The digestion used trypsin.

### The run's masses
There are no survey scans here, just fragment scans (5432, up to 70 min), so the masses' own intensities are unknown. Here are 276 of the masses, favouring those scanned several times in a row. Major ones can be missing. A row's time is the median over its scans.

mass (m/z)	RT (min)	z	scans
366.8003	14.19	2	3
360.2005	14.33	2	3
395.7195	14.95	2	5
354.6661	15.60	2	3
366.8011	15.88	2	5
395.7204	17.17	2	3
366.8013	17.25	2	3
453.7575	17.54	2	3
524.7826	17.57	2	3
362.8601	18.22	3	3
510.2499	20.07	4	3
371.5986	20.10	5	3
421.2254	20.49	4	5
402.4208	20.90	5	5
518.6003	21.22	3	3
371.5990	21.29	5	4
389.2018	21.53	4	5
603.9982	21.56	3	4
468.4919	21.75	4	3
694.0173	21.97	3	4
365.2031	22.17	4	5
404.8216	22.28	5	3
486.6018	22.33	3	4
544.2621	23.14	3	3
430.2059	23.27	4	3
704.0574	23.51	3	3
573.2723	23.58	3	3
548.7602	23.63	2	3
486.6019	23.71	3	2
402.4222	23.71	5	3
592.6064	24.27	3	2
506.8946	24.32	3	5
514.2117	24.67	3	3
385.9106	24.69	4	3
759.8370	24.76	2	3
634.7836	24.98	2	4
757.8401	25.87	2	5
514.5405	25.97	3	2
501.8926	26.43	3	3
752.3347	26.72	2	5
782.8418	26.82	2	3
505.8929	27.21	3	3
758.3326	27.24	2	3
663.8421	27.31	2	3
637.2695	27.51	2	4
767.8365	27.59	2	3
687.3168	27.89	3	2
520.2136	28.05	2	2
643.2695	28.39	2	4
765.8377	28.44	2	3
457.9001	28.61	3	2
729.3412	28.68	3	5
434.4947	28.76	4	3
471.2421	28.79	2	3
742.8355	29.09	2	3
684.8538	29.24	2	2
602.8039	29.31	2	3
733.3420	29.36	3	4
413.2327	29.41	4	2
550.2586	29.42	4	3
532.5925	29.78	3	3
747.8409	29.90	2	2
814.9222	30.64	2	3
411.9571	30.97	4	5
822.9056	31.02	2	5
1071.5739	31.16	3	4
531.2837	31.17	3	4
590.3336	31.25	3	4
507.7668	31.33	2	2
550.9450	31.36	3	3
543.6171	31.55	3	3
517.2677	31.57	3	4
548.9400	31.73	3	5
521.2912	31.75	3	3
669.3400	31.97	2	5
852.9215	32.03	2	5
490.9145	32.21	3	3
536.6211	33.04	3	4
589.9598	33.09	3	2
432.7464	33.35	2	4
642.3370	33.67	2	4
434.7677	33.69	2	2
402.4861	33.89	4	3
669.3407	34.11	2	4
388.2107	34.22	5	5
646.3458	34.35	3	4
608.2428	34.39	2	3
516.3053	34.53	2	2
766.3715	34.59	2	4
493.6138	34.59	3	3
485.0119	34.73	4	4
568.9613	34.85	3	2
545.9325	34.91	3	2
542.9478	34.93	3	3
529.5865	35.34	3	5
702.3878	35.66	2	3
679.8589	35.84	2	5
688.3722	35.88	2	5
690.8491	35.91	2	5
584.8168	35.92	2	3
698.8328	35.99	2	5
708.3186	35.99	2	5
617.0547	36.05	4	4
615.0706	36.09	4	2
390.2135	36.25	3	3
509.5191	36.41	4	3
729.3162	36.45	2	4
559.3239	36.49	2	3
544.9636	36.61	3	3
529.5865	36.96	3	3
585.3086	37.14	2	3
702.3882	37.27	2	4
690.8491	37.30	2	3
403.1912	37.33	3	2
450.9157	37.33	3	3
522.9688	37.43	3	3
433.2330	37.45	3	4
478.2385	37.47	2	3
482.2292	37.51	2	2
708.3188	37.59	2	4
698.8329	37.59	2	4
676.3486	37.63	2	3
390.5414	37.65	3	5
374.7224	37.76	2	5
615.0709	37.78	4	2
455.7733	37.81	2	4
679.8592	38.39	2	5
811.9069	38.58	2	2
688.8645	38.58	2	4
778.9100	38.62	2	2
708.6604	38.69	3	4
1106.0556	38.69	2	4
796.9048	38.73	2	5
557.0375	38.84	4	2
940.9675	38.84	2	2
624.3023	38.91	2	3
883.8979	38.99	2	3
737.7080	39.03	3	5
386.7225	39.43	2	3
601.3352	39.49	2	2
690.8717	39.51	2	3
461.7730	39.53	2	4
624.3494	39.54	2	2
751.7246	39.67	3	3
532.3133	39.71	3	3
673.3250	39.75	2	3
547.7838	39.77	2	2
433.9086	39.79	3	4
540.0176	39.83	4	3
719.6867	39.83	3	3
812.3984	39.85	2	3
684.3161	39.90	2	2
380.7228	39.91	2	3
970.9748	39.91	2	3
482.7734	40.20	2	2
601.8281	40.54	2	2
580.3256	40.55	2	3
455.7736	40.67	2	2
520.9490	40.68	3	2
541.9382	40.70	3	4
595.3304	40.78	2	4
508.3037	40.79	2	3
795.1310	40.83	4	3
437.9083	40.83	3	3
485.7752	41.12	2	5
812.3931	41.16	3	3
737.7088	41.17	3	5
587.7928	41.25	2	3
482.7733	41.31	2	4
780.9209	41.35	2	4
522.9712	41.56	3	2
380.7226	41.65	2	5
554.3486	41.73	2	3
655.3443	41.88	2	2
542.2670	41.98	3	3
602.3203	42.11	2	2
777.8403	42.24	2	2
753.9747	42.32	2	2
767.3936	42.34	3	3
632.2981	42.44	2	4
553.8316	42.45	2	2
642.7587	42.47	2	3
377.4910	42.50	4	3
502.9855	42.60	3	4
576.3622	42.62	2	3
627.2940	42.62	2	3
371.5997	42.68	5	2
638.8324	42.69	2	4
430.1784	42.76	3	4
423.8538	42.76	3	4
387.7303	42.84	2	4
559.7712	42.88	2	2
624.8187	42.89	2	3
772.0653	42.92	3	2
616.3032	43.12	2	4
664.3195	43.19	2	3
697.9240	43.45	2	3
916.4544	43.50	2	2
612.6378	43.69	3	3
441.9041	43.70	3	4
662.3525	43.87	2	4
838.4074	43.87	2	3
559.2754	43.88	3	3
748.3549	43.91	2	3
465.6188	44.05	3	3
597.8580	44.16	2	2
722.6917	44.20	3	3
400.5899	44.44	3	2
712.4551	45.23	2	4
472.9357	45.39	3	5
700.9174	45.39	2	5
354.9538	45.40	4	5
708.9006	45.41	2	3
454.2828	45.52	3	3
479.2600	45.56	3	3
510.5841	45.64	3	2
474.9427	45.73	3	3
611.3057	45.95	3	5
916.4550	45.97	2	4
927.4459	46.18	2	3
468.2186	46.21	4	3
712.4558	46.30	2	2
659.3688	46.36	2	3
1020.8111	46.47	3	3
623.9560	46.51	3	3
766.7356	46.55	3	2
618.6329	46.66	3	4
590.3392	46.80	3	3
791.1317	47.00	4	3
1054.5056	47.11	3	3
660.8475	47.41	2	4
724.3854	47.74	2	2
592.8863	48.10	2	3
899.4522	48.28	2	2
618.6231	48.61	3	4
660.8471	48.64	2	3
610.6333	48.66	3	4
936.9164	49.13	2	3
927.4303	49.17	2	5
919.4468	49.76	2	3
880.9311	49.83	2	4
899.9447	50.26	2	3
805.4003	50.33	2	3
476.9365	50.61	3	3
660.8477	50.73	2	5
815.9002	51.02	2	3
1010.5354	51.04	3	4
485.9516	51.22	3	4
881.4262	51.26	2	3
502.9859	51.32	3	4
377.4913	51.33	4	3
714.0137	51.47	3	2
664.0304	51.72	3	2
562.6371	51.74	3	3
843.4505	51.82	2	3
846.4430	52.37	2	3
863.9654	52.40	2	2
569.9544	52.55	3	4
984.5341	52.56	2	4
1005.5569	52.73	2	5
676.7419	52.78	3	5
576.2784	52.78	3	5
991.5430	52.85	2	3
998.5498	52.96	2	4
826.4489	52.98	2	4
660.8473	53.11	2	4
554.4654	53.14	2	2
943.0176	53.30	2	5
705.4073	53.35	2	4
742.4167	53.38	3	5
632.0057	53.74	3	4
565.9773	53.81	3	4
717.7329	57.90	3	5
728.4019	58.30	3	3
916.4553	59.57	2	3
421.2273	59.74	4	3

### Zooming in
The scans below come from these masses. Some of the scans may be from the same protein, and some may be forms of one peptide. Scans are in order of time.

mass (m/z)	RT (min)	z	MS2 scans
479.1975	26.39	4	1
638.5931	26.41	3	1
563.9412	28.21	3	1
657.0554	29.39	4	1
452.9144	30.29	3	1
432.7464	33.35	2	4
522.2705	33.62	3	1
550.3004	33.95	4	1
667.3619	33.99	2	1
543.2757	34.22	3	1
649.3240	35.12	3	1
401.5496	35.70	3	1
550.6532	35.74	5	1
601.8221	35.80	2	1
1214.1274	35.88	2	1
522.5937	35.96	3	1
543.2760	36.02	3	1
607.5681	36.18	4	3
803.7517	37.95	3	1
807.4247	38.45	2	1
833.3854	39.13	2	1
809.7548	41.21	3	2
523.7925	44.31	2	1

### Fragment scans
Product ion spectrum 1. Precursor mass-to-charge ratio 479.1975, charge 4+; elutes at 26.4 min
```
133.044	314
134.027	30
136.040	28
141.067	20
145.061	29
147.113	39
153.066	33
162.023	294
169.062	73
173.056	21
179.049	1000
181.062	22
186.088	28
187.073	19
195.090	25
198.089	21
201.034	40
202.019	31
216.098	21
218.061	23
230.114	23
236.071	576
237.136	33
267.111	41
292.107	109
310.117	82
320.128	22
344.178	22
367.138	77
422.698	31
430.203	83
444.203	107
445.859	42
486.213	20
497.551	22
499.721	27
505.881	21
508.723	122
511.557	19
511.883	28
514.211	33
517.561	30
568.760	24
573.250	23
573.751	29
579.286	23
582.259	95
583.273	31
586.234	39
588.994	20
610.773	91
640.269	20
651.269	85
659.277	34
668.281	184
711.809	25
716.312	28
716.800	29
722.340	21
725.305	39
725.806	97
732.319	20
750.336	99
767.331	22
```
Best match: GDHGFHVHEFGDNTQGC[+57.0215] (0.99)
Peak labels:
179.049: y1
236.071: y2
133.044: imm. C(cam)
668.281: b12^2
508.723: b9^2
292.107: b3-H2O
444.203: b8^2
750.336: b7
582.259: b10^2
610.773: b11^2
651.269: b6
310.117: b3
367.138: b4
445.859: b12^3
267.111: int. HE
725.305: b13^2
659.277: b12-H2O^2
237.136: int. HV
514.211: b5
517.561: b14^3
573.751: b10-H2O^2 isotope
145.061: a2
716.800: b13-NH3^2
716.312: b13-H2O^2
186.088: int. QG
499.721: b9-H2O^2
195.090: int. HG
230.114: int. TQ
573.250: b10-H2O^2
218.061: y2-H2O
320.128: int. FGD
173.056: b2
722.340: a7
198.089: int. NT-H2O
216.098: int. NT
732.319: b7-H2O
486.213: a5

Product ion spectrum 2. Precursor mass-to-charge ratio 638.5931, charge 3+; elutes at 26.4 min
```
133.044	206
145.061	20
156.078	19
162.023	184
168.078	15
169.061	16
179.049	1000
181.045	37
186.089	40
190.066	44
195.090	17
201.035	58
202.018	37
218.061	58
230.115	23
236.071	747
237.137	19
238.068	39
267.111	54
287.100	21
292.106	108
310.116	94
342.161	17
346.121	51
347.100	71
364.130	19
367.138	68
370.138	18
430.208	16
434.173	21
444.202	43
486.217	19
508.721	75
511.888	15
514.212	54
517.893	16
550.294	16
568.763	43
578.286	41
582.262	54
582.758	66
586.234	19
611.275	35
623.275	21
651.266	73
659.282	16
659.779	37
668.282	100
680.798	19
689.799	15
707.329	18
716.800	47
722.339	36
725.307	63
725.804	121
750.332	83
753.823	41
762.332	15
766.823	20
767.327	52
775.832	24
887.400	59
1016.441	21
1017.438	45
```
The same neutral mass as scan 1, in a different charge state and at about the same time. The peaks in common include that scan's b7, b8^2, b9^2, b10^2, b12^2, b13^2, y1 and y2.
Best match: GDHGFHVHEFGDNTQGC[+57.0215] (0.99)
Peak labels:
179.049: y1
236.071: y2
133.044: imm. C(cam)
292.106: b3-H2O
668.282: b12^2
310.116: b3
750.332: b7
508.721: b9^2
651.266: b6
347.100: y3-NH3
367.138: b4
725.307: b13^2
887.400: b8
218.061: y2-H2O
582.262: b10^2
267.111: int. HE
514.212: b5
767.327: b14-NH3^2
346.121: y3-H2O
716.800: b13-NH3^2
444.202: b8^2
186.089: int. QG
722.339: a7
775.832: b14^2
230.115: int. TQ
434.173: int. FGDN
623.275: a6
287.100: int. GDN
1016.441: b9
766.823: b14-H2O^2
145.061: a2
364.130: y3
237.137: int. HV
342.161: int. HGF
195.090: int. HG
659.282: b12-H2O^2

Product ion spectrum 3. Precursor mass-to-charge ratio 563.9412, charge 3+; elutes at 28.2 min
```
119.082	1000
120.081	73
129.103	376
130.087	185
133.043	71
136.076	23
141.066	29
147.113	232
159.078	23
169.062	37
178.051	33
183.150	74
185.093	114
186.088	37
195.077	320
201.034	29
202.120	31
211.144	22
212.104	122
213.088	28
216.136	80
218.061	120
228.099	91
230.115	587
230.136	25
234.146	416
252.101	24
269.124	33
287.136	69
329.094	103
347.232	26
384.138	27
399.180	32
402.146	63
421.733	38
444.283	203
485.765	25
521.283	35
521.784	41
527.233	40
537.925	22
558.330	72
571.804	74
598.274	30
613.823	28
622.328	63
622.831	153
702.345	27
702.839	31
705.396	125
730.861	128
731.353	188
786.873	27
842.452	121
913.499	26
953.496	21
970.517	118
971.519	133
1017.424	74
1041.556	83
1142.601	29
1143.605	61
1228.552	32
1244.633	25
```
Best match: TQGC[+57.0215]TTAGAHFNPLSK (0.99)
Peak labels:
230.115: b2
234.146: y2
129.103: y1-H2O
147.113: y1
444.283: y4
130.087: y1-NH3
971.519: y9 isotope
730.861: y14^2
705.396: y6
212.104: b2-H2O
842.452: y7
218.061: int. GC[+57.0215]
970.517: y9
1041.556: y10
216.136: y2-H2O
183.150: int. PL-CO
571.804: y11^2
120.081: imm. F
558.330: y5
133.043: imm. C(cam)
287.136: b3
622.328: y12^2
521.784: y10^2 isotope
421.733: y7^2
186.088: int. QG
521.283: y10^2
269.124: b3-H2O
399.180: int. HFN
202.120: a2
1142.601: y11
213.088: b2-NH3
613.823: y12-NH3^2
702.345: y13^2
913.499: y8
347.232: y3
485.765: y9^2
211.144: int. PL
953.496: y9-NH3

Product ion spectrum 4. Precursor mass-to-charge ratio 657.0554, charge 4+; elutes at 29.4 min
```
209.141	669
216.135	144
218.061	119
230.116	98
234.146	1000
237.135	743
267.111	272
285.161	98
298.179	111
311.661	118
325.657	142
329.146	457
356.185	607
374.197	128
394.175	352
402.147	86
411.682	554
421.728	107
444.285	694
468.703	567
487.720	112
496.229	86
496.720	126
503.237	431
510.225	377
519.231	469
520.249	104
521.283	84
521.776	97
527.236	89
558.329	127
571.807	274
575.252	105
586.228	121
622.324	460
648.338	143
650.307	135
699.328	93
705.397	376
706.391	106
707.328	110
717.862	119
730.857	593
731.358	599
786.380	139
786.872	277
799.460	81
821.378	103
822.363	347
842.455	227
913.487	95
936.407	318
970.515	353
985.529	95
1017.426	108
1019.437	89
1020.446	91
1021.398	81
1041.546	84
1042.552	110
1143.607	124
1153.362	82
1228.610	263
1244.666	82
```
Compared with scan 3, the neutral mass is about 935.39 Da heavier. Recurring here: that scan's y7^2, y8, y9, y10, y10^2, y11^2, y12^2 and y14^2.
Best match: HVHEFGDNTQGC[+57.0215]TTAGAHFNPLSK (0.99)
Peak labels:
234.146: y2
237.135: b2
444.285: y4
209.141: a2
356.185: b3-H2O
731.358: y14^2 isotope
730.857: y14^2
468.703: b8^2
411.682: b7^2
519.231: b9^2
622.324: y12^2
503.237: b4
510.225: b9-H2O^2
705.397: y6
970.515: y9
822.363: b7
936.407: b8
571.807: y11^2
267.111: int. HE
842.455: y7
216.135: y2-H2O
325.657: b5^2
786.380: y15-NH3^2
650.307: b5
374.197: b3
558.329: y5
218.061: int. GC[+57.0215]
298.179: int. PLS
707.328: b6
1042.552: y10 isotope
421.728: y7^2
230.116: int. TQ
913.487: y8
1020.446: b9-H2O isotope
1019.437: b9-H2O
496.229: int. HFNP
1041.546: y10
521.283: y10^2

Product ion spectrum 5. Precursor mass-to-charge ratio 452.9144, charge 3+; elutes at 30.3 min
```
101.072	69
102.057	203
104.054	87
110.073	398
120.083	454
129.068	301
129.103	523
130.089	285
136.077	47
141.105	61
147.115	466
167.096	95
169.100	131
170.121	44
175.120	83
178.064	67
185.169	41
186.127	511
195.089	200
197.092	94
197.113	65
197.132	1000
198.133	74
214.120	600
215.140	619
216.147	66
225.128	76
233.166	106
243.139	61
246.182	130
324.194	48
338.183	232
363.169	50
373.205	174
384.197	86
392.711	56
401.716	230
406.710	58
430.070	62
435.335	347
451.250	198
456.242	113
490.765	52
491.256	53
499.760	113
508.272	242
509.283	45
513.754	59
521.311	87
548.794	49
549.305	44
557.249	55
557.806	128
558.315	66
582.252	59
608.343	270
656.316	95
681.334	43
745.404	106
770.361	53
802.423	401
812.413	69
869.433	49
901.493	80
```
Best match: EIVNVGHSFQVK (0.99)
Peak labels:
215.140: a2
214.120: int. VN
129.103: y1-H2O
147.115: y1
120.083: imm. F
802.423: y7
110.073: imm. H
130.089: y1-NH3
608.343: y5
508.272: y9^2
401.716: y7^2
102.057: imm. E
195.089: int. GH
451.250: y8^2
373.205: y6^2
246.182: y2
557.806: y10^2
499.760: y9-NH3^2
456.242: b4
745.404: y6
521.311: y4
901.493: y8
225.128: b2-H2O
101.072: imm. Q
392.711: y7-H2O^2
363.169: int. SFQ
324.194: b3-H2O

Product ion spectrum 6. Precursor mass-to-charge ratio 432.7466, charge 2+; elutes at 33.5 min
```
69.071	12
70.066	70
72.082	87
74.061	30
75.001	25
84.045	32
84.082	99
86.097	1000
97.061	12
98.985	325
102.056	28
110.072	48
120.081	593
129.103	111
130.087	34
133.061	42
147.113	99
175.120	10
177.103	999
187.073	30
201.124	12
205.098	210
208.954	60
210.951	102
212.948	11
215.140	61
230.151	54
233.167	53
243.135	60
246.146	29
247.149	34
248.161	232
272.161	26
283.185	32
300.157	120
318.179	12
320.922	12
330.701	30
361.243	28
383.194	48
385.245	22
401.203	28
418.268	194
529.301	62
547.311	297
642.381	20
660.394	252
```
Best match: GFIEGLTK (0.90)
Peak labels:
86.097: imm. L/I
177.103: a2
120.081: imm. F
547.311: y5
660.394: y6
248.161: y2
205.098: b2
418.268: y4
300.157: int. IEG
129.103: y1-H2O
84.082: imm. K-NH3
147.113: y1
529.301: y5-H2O
215.140: int. LT
243.135: int. IE
230.151: y2-H2O
130.087: y1-NH3
84.045: imm. E-H2O
330.701: y6^2
187.073: int. EG
74.061: imm. T
102.056: imm. E
401.203: int. EGLT
361.243: y3
272.161: int. GLT
642.381: y6-H2O
318.179: b3
201.124: y4-NH3^2

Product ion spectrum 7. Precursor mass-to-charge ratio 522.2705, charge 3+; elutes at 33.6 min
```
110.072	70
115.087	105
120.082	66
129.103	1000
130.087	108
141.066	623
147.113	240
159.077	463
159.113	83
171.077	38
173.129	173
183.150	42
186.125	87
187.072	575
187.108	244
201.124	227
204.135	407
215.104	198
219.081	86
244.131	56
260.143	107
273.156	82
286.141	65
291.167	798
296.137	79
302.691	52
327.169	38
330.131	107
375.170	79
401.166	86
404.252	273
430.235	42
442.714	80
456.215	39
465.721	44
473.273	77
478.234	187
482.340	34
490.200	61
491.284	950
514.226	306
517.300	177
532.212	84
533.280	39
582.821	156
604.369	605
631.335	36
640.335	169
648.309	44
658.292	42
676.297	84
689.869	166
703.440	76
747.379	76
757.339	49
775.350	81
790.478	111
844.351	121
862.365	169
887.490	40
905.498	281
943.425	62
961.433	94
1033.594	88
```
Best match: ADVDMKDSVISLSGK (0.99)
Peak labels:
129.103: y1-H2O
491.284: y5
291.167: y3
604.369: y6
187.072: b2
159.077: a2
204.135: y2
905.498: y9
404.252: y4
187.108: y2-NH3
147.113: y1
201.124: int. IS
215.104: int. DV
517.300: y10^2
173.129: int. IS-CO
640.335: y12^2
862.365: b8
689.869: y13^2
582.821: y11^2
844.351: b8-H2O
790.478: y8
130.087: y1-NH3
330.131: int. DVD
260.143: int. MK
961.433: b9
1033.594: y10
186.125: y2-H2O
401.166: b4
532.212: b5
273.156: y3-H2O
375.170: int. DMK
473.273: y5-H2O
703.440: y7
747.379: y14^2
286.141: b3
943.425: b9-H2O
490.200: int. DMKD
244.131: int. KD
302.691: y6^2
887.490: y9-H2O
631.335: y12-H2O^2

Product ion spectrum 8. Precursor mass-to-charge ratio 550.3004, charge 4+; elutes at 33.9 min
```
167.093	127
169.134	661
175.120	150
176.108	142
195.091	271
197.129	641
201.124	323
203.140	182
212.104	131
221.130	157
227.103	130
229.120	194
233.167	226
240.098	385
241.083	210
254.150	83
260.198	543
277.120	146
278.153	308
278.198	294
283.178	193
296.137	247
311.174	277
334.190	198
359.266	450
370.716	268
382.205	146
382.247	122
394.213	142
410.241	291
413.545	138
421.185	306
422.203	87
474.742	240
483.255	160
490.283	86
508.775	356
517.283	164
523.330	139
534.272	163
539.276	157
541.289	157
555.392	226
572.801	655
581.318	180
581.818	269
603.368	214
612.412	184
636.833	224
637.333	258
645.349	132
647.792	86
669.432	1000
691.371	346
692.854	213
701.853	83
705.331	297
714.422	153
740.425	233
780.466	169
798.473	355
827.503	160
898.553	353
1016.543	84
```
Best match: PVHGVIHFEQQQEGGPVVLK (0.99)
Peak labels:
669.432: y7
169.134: a2
572.801: b10^2
197.129: b2
260.198: y2
359.266: y3
508.775: b9^2
798.473: y8
278.198: y5^2
311.174: int. GGPV
195.091: int. HG
370.716: b7^2
637.333: b11^2 isotope
740.425: b7
555.392: y5
636.833: b11^2
603.368: b6
334.190: b3
612.412: y6
780.466: y8-H2O
277.120: int. FE
382.205: b10^3
212.104: int. GGP
167.093: int. HG-CO
490.283: b5
1016.543: b9
254.150: int. GPV

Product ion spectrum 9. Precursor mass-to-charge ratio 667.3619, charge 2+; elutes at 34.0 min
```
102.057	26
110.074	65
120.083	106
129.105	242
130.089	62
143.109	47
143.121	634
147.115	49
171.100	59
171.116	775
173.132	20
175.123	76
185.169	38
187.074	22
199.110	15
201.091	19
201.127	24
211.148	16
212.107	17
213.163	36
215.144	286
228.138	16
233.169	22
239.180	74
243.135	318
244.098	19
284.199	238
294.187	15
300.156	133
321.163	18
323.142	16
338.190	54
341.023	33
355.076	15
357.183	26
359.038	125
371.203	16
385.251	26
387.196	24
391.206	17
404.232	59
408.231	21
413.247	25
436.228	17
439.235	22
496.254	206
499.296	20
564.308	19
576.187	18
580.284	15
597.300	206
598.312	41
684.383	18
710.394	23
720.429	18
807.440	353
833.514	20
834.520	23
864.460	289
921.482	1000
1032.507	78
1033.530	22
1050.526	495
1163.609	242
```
Best match: AVLQ[+0.9840]GGPLTGTYR (0.99)
Peak labels:
921.482: y9
143.121: a2
1050.526: y10
807.440: y7
243.135: int. LQ[+0.9840]
864.460: y8
1163.609: y11
284.199: b3
496.254: y4
597.300: y5
300.156: int. LQ[+0.9840]G
1032.507: y10-H2O
187.074: int. Q[+0.9840]G
439.235: y3

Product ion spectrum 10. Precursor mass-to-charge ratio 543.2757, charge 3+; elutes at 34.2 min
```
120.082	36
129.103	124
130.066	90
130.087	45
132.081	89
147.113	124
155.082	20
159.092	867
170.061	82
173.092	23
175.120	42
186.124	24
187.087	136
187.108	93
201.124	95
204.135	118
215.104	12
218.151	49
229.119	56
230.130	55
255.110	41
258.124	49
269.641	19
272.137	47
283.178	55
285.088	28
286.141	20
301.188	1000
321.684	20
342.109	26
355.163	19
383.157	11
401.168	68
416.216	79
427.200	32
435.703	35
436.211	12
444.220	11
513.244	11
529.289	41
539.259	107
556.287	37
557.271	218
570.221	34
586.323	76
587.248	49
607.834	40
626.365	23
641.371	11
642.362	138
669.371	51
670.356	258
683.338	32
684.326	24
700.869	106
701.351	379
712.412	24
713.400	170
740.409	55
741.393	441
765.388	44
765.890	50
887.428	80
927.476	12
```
Best match: N[+0.9840]RPTSIAWDGLDPGK (0.99)
Peak labels:
301.188: y3
159.092: imm. W
741.393: b7
701.351: y7
670.356: b6
557.271: b5
713.400: a7
642.362: a6
147.113: y1
129.103: y1-H2O
204.135: y2
539.259: b5-H2O
201.124: int. SI
187.108: y2-NH3
887.428: y8
416.216: y4
586.323: y6
401.168: int. DGLD
229.119: int. LD
230.130: int. AW-CO
283.178: y3-H2O
258.124: int. AW
272.137: b2
130.087: y1-NH3
255.110: b2-NH3
435.703: y8-NH3^2
683.338: y7-H2O
186.124: y2-H2O
684.326: y7-NH3
286.141: int. PTS
155.082: int. PG
927.476: b8
444.220: y8^2
513.244: b9-NH3^2

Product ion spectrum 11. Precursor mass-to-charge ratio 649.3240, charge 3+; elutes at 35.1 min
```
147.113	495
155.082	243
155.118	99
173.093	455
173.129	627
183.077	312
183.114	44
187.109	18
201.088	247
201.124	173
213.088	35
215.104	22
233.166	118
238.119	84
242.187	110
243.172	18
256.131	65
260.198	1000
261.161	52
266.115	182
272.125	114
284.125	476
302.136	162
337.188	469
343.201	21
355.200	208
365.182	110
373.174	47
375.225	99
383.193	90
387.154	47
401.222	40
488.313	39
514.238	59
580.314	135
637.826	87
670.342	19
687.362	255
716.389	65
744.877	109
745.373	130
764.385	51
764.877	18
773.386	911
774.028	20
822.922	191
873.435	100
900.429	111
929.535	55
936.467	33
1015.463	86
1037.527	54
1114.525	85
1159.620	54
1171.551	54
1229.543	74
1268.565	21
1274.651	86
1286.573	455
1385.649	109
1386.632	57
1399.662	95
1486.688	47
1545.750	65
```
Best match: Q[+0.9840]ATVGDVN[+0.9840]TERPGMLDLK (0.99)
Peak labels:
260.198: y2
773.386: y14^2
173.129: int. TV-CO
147.113: y1
284.125: b3-H2O
173.093: a2
183.077: b2-H2O
687.362: y12^2
201.088: b2
155.082: int. PG
822.922: y15^2
201.124: int. TV
302.136: b3
580.314: y10^2
745.373: y13^2 isotope
272.125: int. VGD
900.429: b17^2
242.187: y2-H2O
744.877: y13^2
873.435: y16^2
375.225: y3
383.193: b4-H2O
637.826: y11^2
1274.651: y11
1545.750: y14
514.238: int. PGMLD
929.535: y8
1159.620: y10
764.385: y14-H2O^2
373.174: int. TVGD
387.154: int. GDVN[+0.9840]
183.114: int. TV-H2O
488.313: y4
215.104: int. DV
764.877: y14-NH3^2
243.172: y2-NH3
187.109: int. DV-CO

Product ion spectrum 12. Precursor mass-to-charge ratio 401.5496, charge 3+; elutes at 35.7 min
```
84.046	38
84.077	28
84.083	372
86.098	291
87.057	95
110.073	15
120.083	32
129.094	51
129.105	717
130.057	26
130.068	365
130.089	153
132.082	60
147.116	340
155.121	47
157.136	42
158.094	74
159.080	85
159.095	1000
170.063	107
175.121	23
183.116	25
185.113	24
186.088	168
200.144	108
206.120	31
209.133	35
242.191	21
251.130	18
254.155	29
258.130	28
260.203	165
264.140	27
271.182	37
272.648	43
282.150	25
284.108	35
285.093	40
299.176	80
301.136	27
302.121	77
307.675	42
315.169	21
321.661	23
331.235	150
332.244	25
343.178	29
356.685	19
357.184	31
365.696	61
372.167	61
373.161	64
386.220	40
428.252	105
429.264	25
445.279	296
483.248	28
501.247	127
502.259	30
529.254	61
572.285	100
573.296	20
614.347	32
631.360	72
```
Best match: AKWDAWNALK (0.99)
Peak labels:
147.116: y1
445.279: y4
86.098: imm. L/I
130.089: y1-NH3
331.235: y3
501.247: b4
428.252: y4-NH3
572.285: b5
631.360: y5
372.167: int. AWN
386.220: b3
502.259: y8^2
183.116: b2-NH3
251.130: b4^2

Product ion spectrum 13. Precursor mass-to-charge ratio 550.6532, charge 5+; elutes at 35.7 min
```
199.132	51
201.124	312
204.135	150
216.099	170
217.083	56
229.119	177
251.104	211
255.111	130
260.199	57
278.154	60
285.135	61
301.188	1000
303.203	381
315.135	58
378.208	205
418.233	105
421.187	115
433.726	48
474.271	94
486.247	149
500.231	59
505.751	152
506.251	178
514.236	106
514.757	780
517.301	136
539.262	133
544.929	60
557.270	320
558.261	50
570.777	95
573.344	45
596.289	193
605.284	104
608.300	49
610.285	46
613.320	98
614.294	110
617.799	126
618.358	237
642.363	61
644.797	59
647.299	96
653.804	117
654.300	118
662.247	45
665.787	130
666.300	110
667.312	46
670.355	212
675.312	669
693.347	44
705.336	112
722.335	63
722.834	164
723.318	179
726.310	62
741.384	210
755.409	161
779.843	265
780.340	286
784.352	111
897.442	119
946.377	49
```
Best match: LSQFHFHWGSTDDYGSEHTVDGVK (0.99)
Peak labels:
301.188: a3
514.757: y10^2
303.203: y3
201.124: b2
780.340: b13^2 isotope
779.843: b13^2
378.208: y7^2
596.289: y11^2
506.251: y10-H2O^2 isotope
216.099: int. SQ
755.409: y7
505.751: y10-H2O^2
486.247: y9^2
517.301: y5
897.442: b7
654.300: y12^2 isotope
653.804: y12^2
614.294: b10^2
418.233: y4
605.284: b10-H2O^2
613.320: b5
570.777: b9^2
722.335: b12^2
285.135: int. FH
644.797: y12-H2O^2
500.231: int. SQFH
217.083: int. TD
433.726: y8-H2O^2

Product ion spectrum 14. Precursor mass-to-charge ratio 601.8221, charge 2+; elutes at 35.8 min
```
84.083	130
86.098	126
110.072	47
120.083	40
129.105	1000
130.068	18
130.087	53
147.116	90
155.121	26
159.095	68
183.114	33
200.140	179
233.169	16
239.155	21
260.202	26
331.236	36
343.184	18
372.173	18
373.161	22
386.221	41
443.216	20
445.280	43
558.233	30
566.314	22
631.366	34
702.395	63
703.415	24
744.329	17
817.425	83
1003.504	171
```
The same neutral mass as scan 12, in a different charge state and at about the same time. The peaks in common include that scan's b3, y1, y3, y4 and y5.
Best match: AKWDAWNALK (0.99)
Peak labels:
129.105: y1-H2O
200.140: b2
1003.504: y8
84.083: imm. K-NH3
86.098: imm. L/I
147.116: y1
817.425: y7
159.095: imm. W
702.395: y6
130.087: y1-NH3
445.280: y4
386.221: b3
331.236: y3
631.366: y5
183.114: b2-NH3
260.202: y2

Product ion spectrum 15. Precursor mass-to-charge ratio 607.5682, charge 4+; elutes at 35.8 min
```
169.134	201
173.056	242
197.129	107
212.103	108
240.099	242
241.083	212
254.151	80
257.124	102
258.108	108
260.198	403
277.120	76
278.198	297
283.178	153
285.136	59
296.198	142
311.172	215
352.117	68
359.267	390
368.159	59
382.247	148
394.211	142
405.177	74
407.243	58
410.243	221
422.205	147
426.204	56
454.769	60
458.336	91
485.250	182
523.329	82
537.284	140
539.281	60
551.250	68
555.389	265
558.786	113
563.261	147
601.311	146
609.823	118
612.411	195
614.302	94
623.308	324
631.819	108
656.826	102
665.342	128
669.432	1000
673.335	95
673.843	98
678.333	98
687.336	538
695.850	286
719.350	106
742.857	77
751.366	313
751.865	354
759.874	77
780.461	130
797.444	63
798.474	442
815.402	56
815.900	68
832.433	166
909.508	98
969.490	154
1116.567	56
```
Against scan 8, the neutral mass is about 229.07 Da heavier. Recurring here: scan 8's y2, y3, y5, y5^2, y6, y7 and y8. Shifted by that mass: that scan's b2 to 426.204 (b5 here), b3 to 563.261 (b6 here), b5 to 719.350 (b8 here), b6 to 832.433 (b9 here), b7 to 969.490 (b10 here).
Best match: GDGPVHGVIHFEQQQEGGPVVLK (0.99)
Peak labels:
669.432: y7
687.336: b13^2
798.474: y8
260.198: y2
359.267: y3
751.865: b14^2 isotope
623.308: b12^2
751.366: b14^2
278.198: y5^2
555.389: y5
173.056: b2
240.099: int. EQ-H2O
311.172: int. GGPV
169.134: int. PV-CO
612.411: y6
485.250: b10^2
832.433: b9
969.490: b10
563.261: b6
296.198: int. PVV
780.461: y8-H2O
558.786: b11^2
212.103: int. GGP
258.108: int. EQ
197.129: int. PV
719.350: b8
257.124: int. QQ
909.508: y9-NH3
678.333: b13-H2O^2
614.302: b12-H2O^2
458.336: y4
254.151: int. GPV
742.857: b14-NH3^2
277.120: int. FE
405.177: int. FEQ
815.900: b15^2 isotope
454.769: y9-H2O^2
285.136: int. HF
407.243: int. HGVI
815.402: b15^2
1116.567: b11
426.204: b5

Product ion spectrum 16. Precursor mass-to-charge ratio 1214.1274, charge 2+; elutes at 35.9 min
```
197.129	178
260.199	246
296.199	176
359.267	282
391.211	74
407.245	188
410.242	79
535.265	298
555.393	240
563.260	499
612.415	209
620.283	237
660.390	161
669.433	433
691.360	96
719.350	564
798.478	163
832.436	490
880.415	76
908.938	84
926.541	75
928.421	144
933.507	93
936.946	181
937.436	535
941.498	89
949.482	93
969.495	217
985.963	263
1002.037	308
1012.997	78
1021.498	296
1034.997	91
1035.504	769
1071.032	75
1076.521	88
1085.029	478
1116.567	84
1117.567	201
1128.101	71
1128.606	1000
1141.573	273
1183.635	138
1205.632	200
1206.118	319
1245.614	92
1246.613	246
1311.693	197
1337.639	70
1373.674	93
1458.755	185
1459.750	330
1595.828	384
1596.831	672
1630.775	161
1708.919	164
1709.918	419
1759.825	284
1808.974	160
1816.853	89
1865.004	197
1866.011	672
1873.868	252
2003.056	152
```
The same neutral mass as scan 15, at another charge and at about the same time. Recurring here: scan 15's b10, b11, y2, y3, y5, y6, y7 and y8.
Best match: GDGPVHGVIHFEQQQEGGPVVLK (0.99)
Peak labels:
1596.831: y14 isotope
719.350: b8
563.260: b6
832.436: b9
669.433: y7
1595.828: y14
535.265: a6
359.267: y3
260.199: y2
555.393: y5
620.283: b7
969.495: b10
612.415: y6
1205.632: precursor-NH3^2
1865.004: y17
1311.693: y12
407.245: int. HGVI
1458.755: y13
936.946: b18^2
296.199: int. PVV
1708.919: y15
798.478: y8
928.421: b18-NH3^2
691.360: a8
1373.674: b13
1245.614: b12
1034.997: b20^2
941.498: a10
1116.567: b11
926.541: y9
391.211: int. GPVH
1128.101: y21^2

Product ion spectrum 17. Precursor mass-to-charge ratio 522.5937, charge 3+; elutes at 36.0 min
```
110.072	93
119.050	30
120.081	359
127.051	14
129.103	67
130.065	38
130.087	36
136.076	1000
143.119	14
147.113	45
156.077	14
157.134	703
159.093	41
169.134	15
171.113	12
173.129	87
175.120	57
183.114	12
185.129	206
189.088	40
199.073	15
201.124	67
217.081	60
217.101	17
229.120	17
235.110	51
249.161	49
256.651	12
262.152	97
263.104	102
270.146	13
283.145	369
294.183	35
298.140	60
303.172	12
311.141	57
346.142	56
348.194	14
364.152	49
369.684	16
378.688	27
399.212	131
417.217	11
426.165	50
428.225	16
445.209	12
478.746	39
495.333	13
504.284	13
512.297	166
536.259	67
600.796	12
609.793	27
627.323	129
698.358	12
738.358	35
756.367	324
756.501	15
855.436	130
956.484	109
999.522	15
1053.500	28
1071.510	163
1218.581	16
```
Best match: ALYFDTVEDIHSR (0.99)
Peak labels:
136.076: imm. Y
157.134: a2
283.145: int. YF-CO
120.081: imm. F
756.367: y6
185.129: b2
512.297: y4
1071.510: y9
399.212: y3
855.436: y7
627.323: y5
956.484: y8
263.104: int. FD
262.152: y2
110.072: imm. H
173.129: int. TV-CO
536.259: y9^2
201.124: int. TV
217.081: int. DT
311.141: int. YF
175.120: y1
346.142: int. FDT-H2O
235.110: int. FD-CO
426.165: int. YFD
364.152: int. FDT
189.088: int. DT-CO
478.746: y8^2
738.358: y6-H2O
1053.500: y9-H2O
378.688: y6^2
609.793: y10^2
229.120: int. VE
1218.581: y10
369.684: y6-H2O^2
428.225: y7^2
199.073: int. DT-H2O
348.194: b3
256.651: y4^2
183.114: int. TV-H2O

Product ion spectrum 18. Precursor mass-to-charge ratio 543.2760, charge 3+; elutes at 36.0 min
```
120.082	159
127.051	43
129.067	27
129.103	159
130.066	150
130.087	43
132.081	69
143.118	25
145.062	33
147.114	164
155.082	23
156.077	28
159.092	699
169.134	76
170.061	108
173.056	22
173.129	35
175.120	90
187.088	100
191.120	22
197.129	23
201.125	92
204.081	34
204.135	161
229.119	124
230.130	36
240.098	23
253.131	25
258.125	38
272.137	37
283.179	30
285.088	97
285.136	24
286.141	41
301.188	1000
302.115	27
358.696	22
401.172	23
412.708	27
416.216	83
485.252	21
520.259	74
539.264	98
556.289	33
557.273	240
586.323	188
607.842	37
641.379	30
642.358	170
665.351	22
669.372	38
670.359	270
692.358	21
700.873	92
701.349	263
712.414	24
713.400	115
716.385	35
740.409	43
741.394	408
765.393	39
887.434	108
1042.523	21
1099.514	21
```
The same precursor as scan 10, but 2 min later. The peaks in common include that scan's b7, y1, y2, y3, y4, y6, y7 and y8.
Best match: N[+0.9840]RPTSIAWDGLDPGK (0.99)
Peak labels:
301.188: y3
159.092: imm. W
741.394: b7
670.359: b6
701.349: y7
557.273: b5
586.323: y6
642.358: a6
147.114: y1
204.135: y2
129.103: y1-H2O
229.119: int. LD
713.400: a7
887.434: y8
539.264: b5-H2O
201.125: int. SI
416.216: y4
130.087: y1-NH3
286.141: int. PTS
258.125: int. AW
272.137: b2
230.130: int. AW-CO
173.129: int. SI-CO
145.062: int. DG-CO
283.179: y3-H2O
302.115: int. WD
155.082: int. PG
173.056: int. DG
1099.514: b10

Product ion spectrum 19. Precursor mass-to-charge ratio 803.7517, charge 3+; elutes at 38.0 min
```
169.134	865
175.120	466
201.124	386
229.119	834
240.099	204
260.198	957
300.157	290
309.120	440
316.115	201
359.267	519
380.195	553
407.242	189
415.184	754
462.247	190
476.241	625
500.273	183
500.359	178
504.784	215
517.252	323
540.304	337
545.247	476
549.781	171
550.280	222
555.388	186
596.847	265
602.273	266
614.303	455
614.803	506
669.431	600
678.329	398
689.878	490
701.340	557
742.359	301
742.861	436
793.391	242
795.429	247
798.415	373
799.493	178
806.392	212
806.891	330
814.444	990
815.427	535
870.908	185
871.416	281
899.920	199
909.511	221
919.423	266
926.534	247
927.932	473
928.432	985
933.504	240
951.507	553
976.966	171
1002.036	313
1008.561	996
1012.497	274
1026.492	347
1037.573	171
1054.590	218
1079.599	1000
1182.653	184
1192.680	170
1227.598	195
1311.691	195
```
Relative to scan 16, the neutral mass is about 18.01 Da lighter. Shared peaks include scan 16's y2, y3, y5, y7, y9 and y12. Moved by the same mass, divided by the ion's charge: that scan's b6 to 545.247, b7 to 602.273, b8 to 701.340, b12 to 1227.598, b18^2 to 927.932.
Best match: GD[-18.0106]GPVHGVIHFEQQQEGGPVVLK (0.80)
Peak labels:
928.432: b18^2 isotope
260.198: y2
476.241: b10^2
669.431: y7
701.340: b8
359.267: y3
614.803: b12^2 isotope
545.247: b6
927.932: b18^2
614.303: b12^2
309.120: b4
742.861: b14^2 isotope
678.329: b13^2
798.415: y14^2
806.891: b15^2 isotope
517.252: a6
742.359: b14^2
871.416: b16^2 isotope
919.423: b18-NH3^2
602.273: b7
926.534: y9
550.280: b11^2 isotope
909.511: y9-NH3
1054.590: y10
806.392: b15^2
1227.598: b12
1311.691: y12
407.242: int. HGVI
555.388: y5
870.908: b16^2
1182.653: y11
1037.573: y10-NH3
549.781: b11^2

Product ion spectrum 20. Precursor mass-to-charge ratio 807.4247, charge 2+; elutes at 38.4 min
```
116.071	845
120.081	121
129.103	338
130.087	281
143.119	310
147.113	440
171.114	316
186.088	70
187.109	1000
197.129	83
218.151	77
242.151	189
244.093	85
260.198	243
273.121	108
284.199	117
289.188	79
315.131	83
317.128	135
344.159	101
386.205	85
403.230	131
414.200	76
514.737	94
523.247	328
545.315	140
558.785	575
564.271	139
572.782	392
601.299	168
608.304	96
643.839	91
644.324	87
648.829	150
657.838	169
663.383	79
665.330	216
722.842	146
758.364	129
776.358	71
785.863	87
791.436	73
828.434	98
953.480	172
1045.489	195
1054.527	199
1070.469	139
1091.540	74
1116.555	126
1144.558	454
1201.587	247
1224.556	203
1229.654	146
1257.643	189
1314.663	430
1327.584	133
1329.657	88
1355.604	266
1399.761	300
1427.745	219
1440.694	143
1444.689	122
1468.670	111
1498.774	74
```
Best match: TGNAGSRLAC[+57.0215]GVIGIAP (0.99)
Peak labels:
187.109: y2
116.071: y1
1144.558: b12
1314.663: b14
572.782: b12^2
523.247: b11^2
1399.761: a15
1427.745: b15
1045.489: b11
242.151: int. GIA
1257.643: b13
657.838: b14^2
648.829: b14-H2O^2
1229.654: a13
564.271: b12-NH3^2
317.128: int. C[+57.0215]GV
1116.555: a12
284.199: int. IGI
273.121: b3
344.159: b4
828.434: b9
514.737: b11-NH3^2
1498.774: b16

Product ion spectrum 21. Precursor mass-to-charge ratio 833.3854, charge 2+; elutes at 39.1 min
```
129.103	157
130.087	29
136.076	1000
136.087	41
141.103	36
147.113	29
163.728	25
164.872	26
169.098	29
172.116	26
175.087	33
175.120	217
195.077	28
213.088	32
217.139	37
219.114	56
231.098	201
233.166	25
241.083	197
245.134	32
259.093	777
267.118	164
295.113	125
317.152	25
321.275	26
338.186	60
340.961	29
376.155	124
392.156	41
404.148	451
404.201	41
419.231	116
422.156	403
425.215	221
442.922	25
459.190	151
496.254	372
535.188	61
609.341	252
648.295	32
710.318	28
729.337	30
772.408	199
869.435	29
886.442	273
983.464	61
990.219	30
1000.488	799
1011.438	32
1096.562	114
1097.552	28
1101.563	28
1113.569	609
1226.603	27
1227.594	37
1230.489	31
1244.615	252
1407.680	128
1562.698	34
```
Best match: EEYMLNNYIASYR (0.99)
Peak labels:
136.076: imm. Y
1000.488: y8
259.093: b2
1113.569: y9
404.148: b3-H2O
422.156: b3
496.254: y4
886.442: y7
609.341: y5
1244.615: y10
425.215: y3
175.120: y1
231.098: a2
772.408: y6
241.083: b2-H2O
267.118: int. YM-CO
1407.680: y11
295.113: int. YM
1096.562: y9-NH3
535.188: b4-H2O
983.464: y8-NH3
338.186: y2
392.156: int. NNY
217.139: int. ML-CO
1227.594: y10-NH3
245.134: int. ML
1226.603: y10-H2O

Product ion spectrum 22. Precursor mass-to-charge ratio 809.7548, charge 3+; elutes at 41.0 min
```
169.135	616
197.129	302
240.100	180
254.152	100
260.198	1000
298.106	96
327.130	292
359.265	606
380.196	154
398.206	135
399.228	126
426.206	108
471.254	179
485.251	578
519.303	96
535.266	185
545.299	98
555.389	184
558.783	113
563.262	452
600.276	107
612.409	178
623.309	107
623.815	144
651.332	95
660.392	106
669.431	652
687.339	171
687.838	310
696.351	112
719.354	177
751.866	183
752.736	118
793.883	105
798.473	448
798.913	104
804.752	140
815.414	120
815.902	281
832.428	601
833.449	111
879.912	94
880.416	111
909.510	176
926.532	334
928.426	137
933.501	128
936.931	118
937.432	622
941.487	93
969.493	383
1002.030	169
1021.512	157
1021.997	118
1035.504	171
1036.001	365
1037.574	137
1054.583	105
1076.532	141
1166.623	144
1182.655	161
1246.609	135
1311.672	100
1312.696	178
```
The same neutral mass as scan 15, in a different charge state, but 5 min later. The peaks in common include that scan's b12^2, b13^2, y2, y3, y5, y6, y7 and y8.
Best match: GDGPVHGVIHFEQQQEGGPVVLK (0.99)
Peak labels:
260.198: y2
669.431: y7
169.135: int. PV-CO
359.265: y3
832.428: b9
485.251: b10^2
563.262: b6
798.473: y8
969.493: b10
926.532: y9
197.129: int. PV
327.130: b4
535.266: a6
555.389: y5
612.409: y6
719.354: b8
909.510: y9-NH3
687.339: b13^2
1182.655: y11
623.815: b12^2 isotope
928.426: b18-NH3^2
1037.574: y10-NH3
398.206: a5
936.931: b18^2
558.783: b11^2
880.416: b16^2 isotope
426.206: b5
623.309: b12^2
1054.583: y10
254.152: int. GPV
1311.672: y12
879.912: b16^2

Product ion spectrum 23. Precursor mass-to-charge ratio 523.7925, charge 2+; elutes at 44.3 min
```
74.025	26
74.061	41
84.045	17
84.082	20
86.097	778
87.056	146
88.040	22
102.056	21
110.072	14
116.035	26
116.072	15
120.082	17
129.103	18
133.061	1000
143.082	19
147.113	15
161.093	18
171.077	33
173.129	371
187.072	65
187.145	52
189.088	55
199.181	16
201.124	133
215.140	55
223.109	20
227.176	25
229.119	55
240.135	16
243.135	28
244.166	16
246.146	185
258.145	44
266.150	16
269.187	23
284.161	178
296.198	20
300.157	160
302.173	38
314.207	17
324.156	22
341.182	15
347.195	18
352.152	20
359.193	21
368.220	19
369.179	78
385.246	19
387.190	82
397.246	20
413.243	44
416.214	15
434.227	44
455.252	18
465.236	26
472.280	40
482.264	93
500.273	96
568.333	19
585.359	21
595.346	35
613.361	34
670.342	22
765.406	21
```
Best match: SLGELISTLN (0.99)
Peak labels:
133.061: y1
86.097: imm. L/I
173.129: a2
246.146: y2
284.161: int. IST-H2O
300.157: int. LGE
87.056: imm. N
201.124: b2
500.273: b5
482.264: b5-H2O
387.190: b4
369.179: b4-H2O
187.072: int. GE
215.140: int. TL
229.119: y2-NH3
189.088: int. ST
187.145: int. TL-CO
434.227: y4
258.145: b3
413.243: int. LGEL
74.061: imm. T
472.280: a5
302.173: int. IST
595.346: b6-H2O
613.361: b6
171.077: int. ST-H2O
243.135: int. EL
116.035: y1-NH3
227.176: int. LI
585.359: a6
102.056: imm. E
359.193: a4
296.198: int. LIS-H2O
161.093: int. ST-CO
347.195: y3
84.045: imm. E-H2O
314.207: int. LIS
199.181: int. LI-CO
240.135: b3-H2O
416.214: y4-H2O

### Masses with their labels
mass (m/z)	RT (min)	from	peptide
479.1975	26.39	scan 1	GDHGFHVHEFGDNTQGC[+57.0215]
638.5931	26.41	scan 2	GDHGFHVHEFGDNTQGC[+57.0215]
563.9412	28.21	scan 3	TQGC[+57.0215]TTAGAHFNPLSK
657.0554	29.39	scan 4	HVHEFGDNTQGC[+57.0215]TTAGAHFNPLSK
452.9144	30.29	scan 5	EIVNVGHSFQVK
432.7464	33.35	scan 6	GFIEGLTK
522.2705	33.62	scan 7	ADVDMKDSVISLSGK
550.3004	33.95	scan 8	PVHGVIHFEQQQEGGPVVLK
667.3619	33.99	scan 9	AVLQ[+0.9840]GGPLTGTYR
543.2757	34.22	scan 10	N[+0.9840]RPTSIAWDGLDPGK
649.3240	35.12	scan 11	Q[+0.9840]ATVGDVN[+0.9840]TERPGMLDLK
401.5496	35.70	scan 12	AKWDAWNALK
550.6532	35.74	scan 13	LSQFHFHWGSTDDYGSEHTVDGVK
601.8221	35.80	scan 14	AKWDAWNALK
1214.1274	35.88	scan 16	GDGPVHGVIHFEQQQEGGPVVLK
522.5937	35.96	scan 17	ALYFDTVEDIHSR
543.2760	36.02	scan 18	N[+0.9840]RPTSIAWDGLDPGK
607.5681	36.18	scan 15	GDGPVHGVIHFEQQQEGGPVVLK
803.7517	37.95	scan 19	GD[-18.0106]GPVHGVIHFEQQQEGGPVVLK (uncertain)
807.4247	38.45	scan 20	TGNAGSRLAC[+57.0215]GVIGIAP
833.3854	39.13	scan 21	EEYMLNNYIASYR
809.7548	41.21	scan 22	GDGPVHGVIHFEQQQEGGPVVLK
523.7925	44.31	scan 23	SLGELISTLN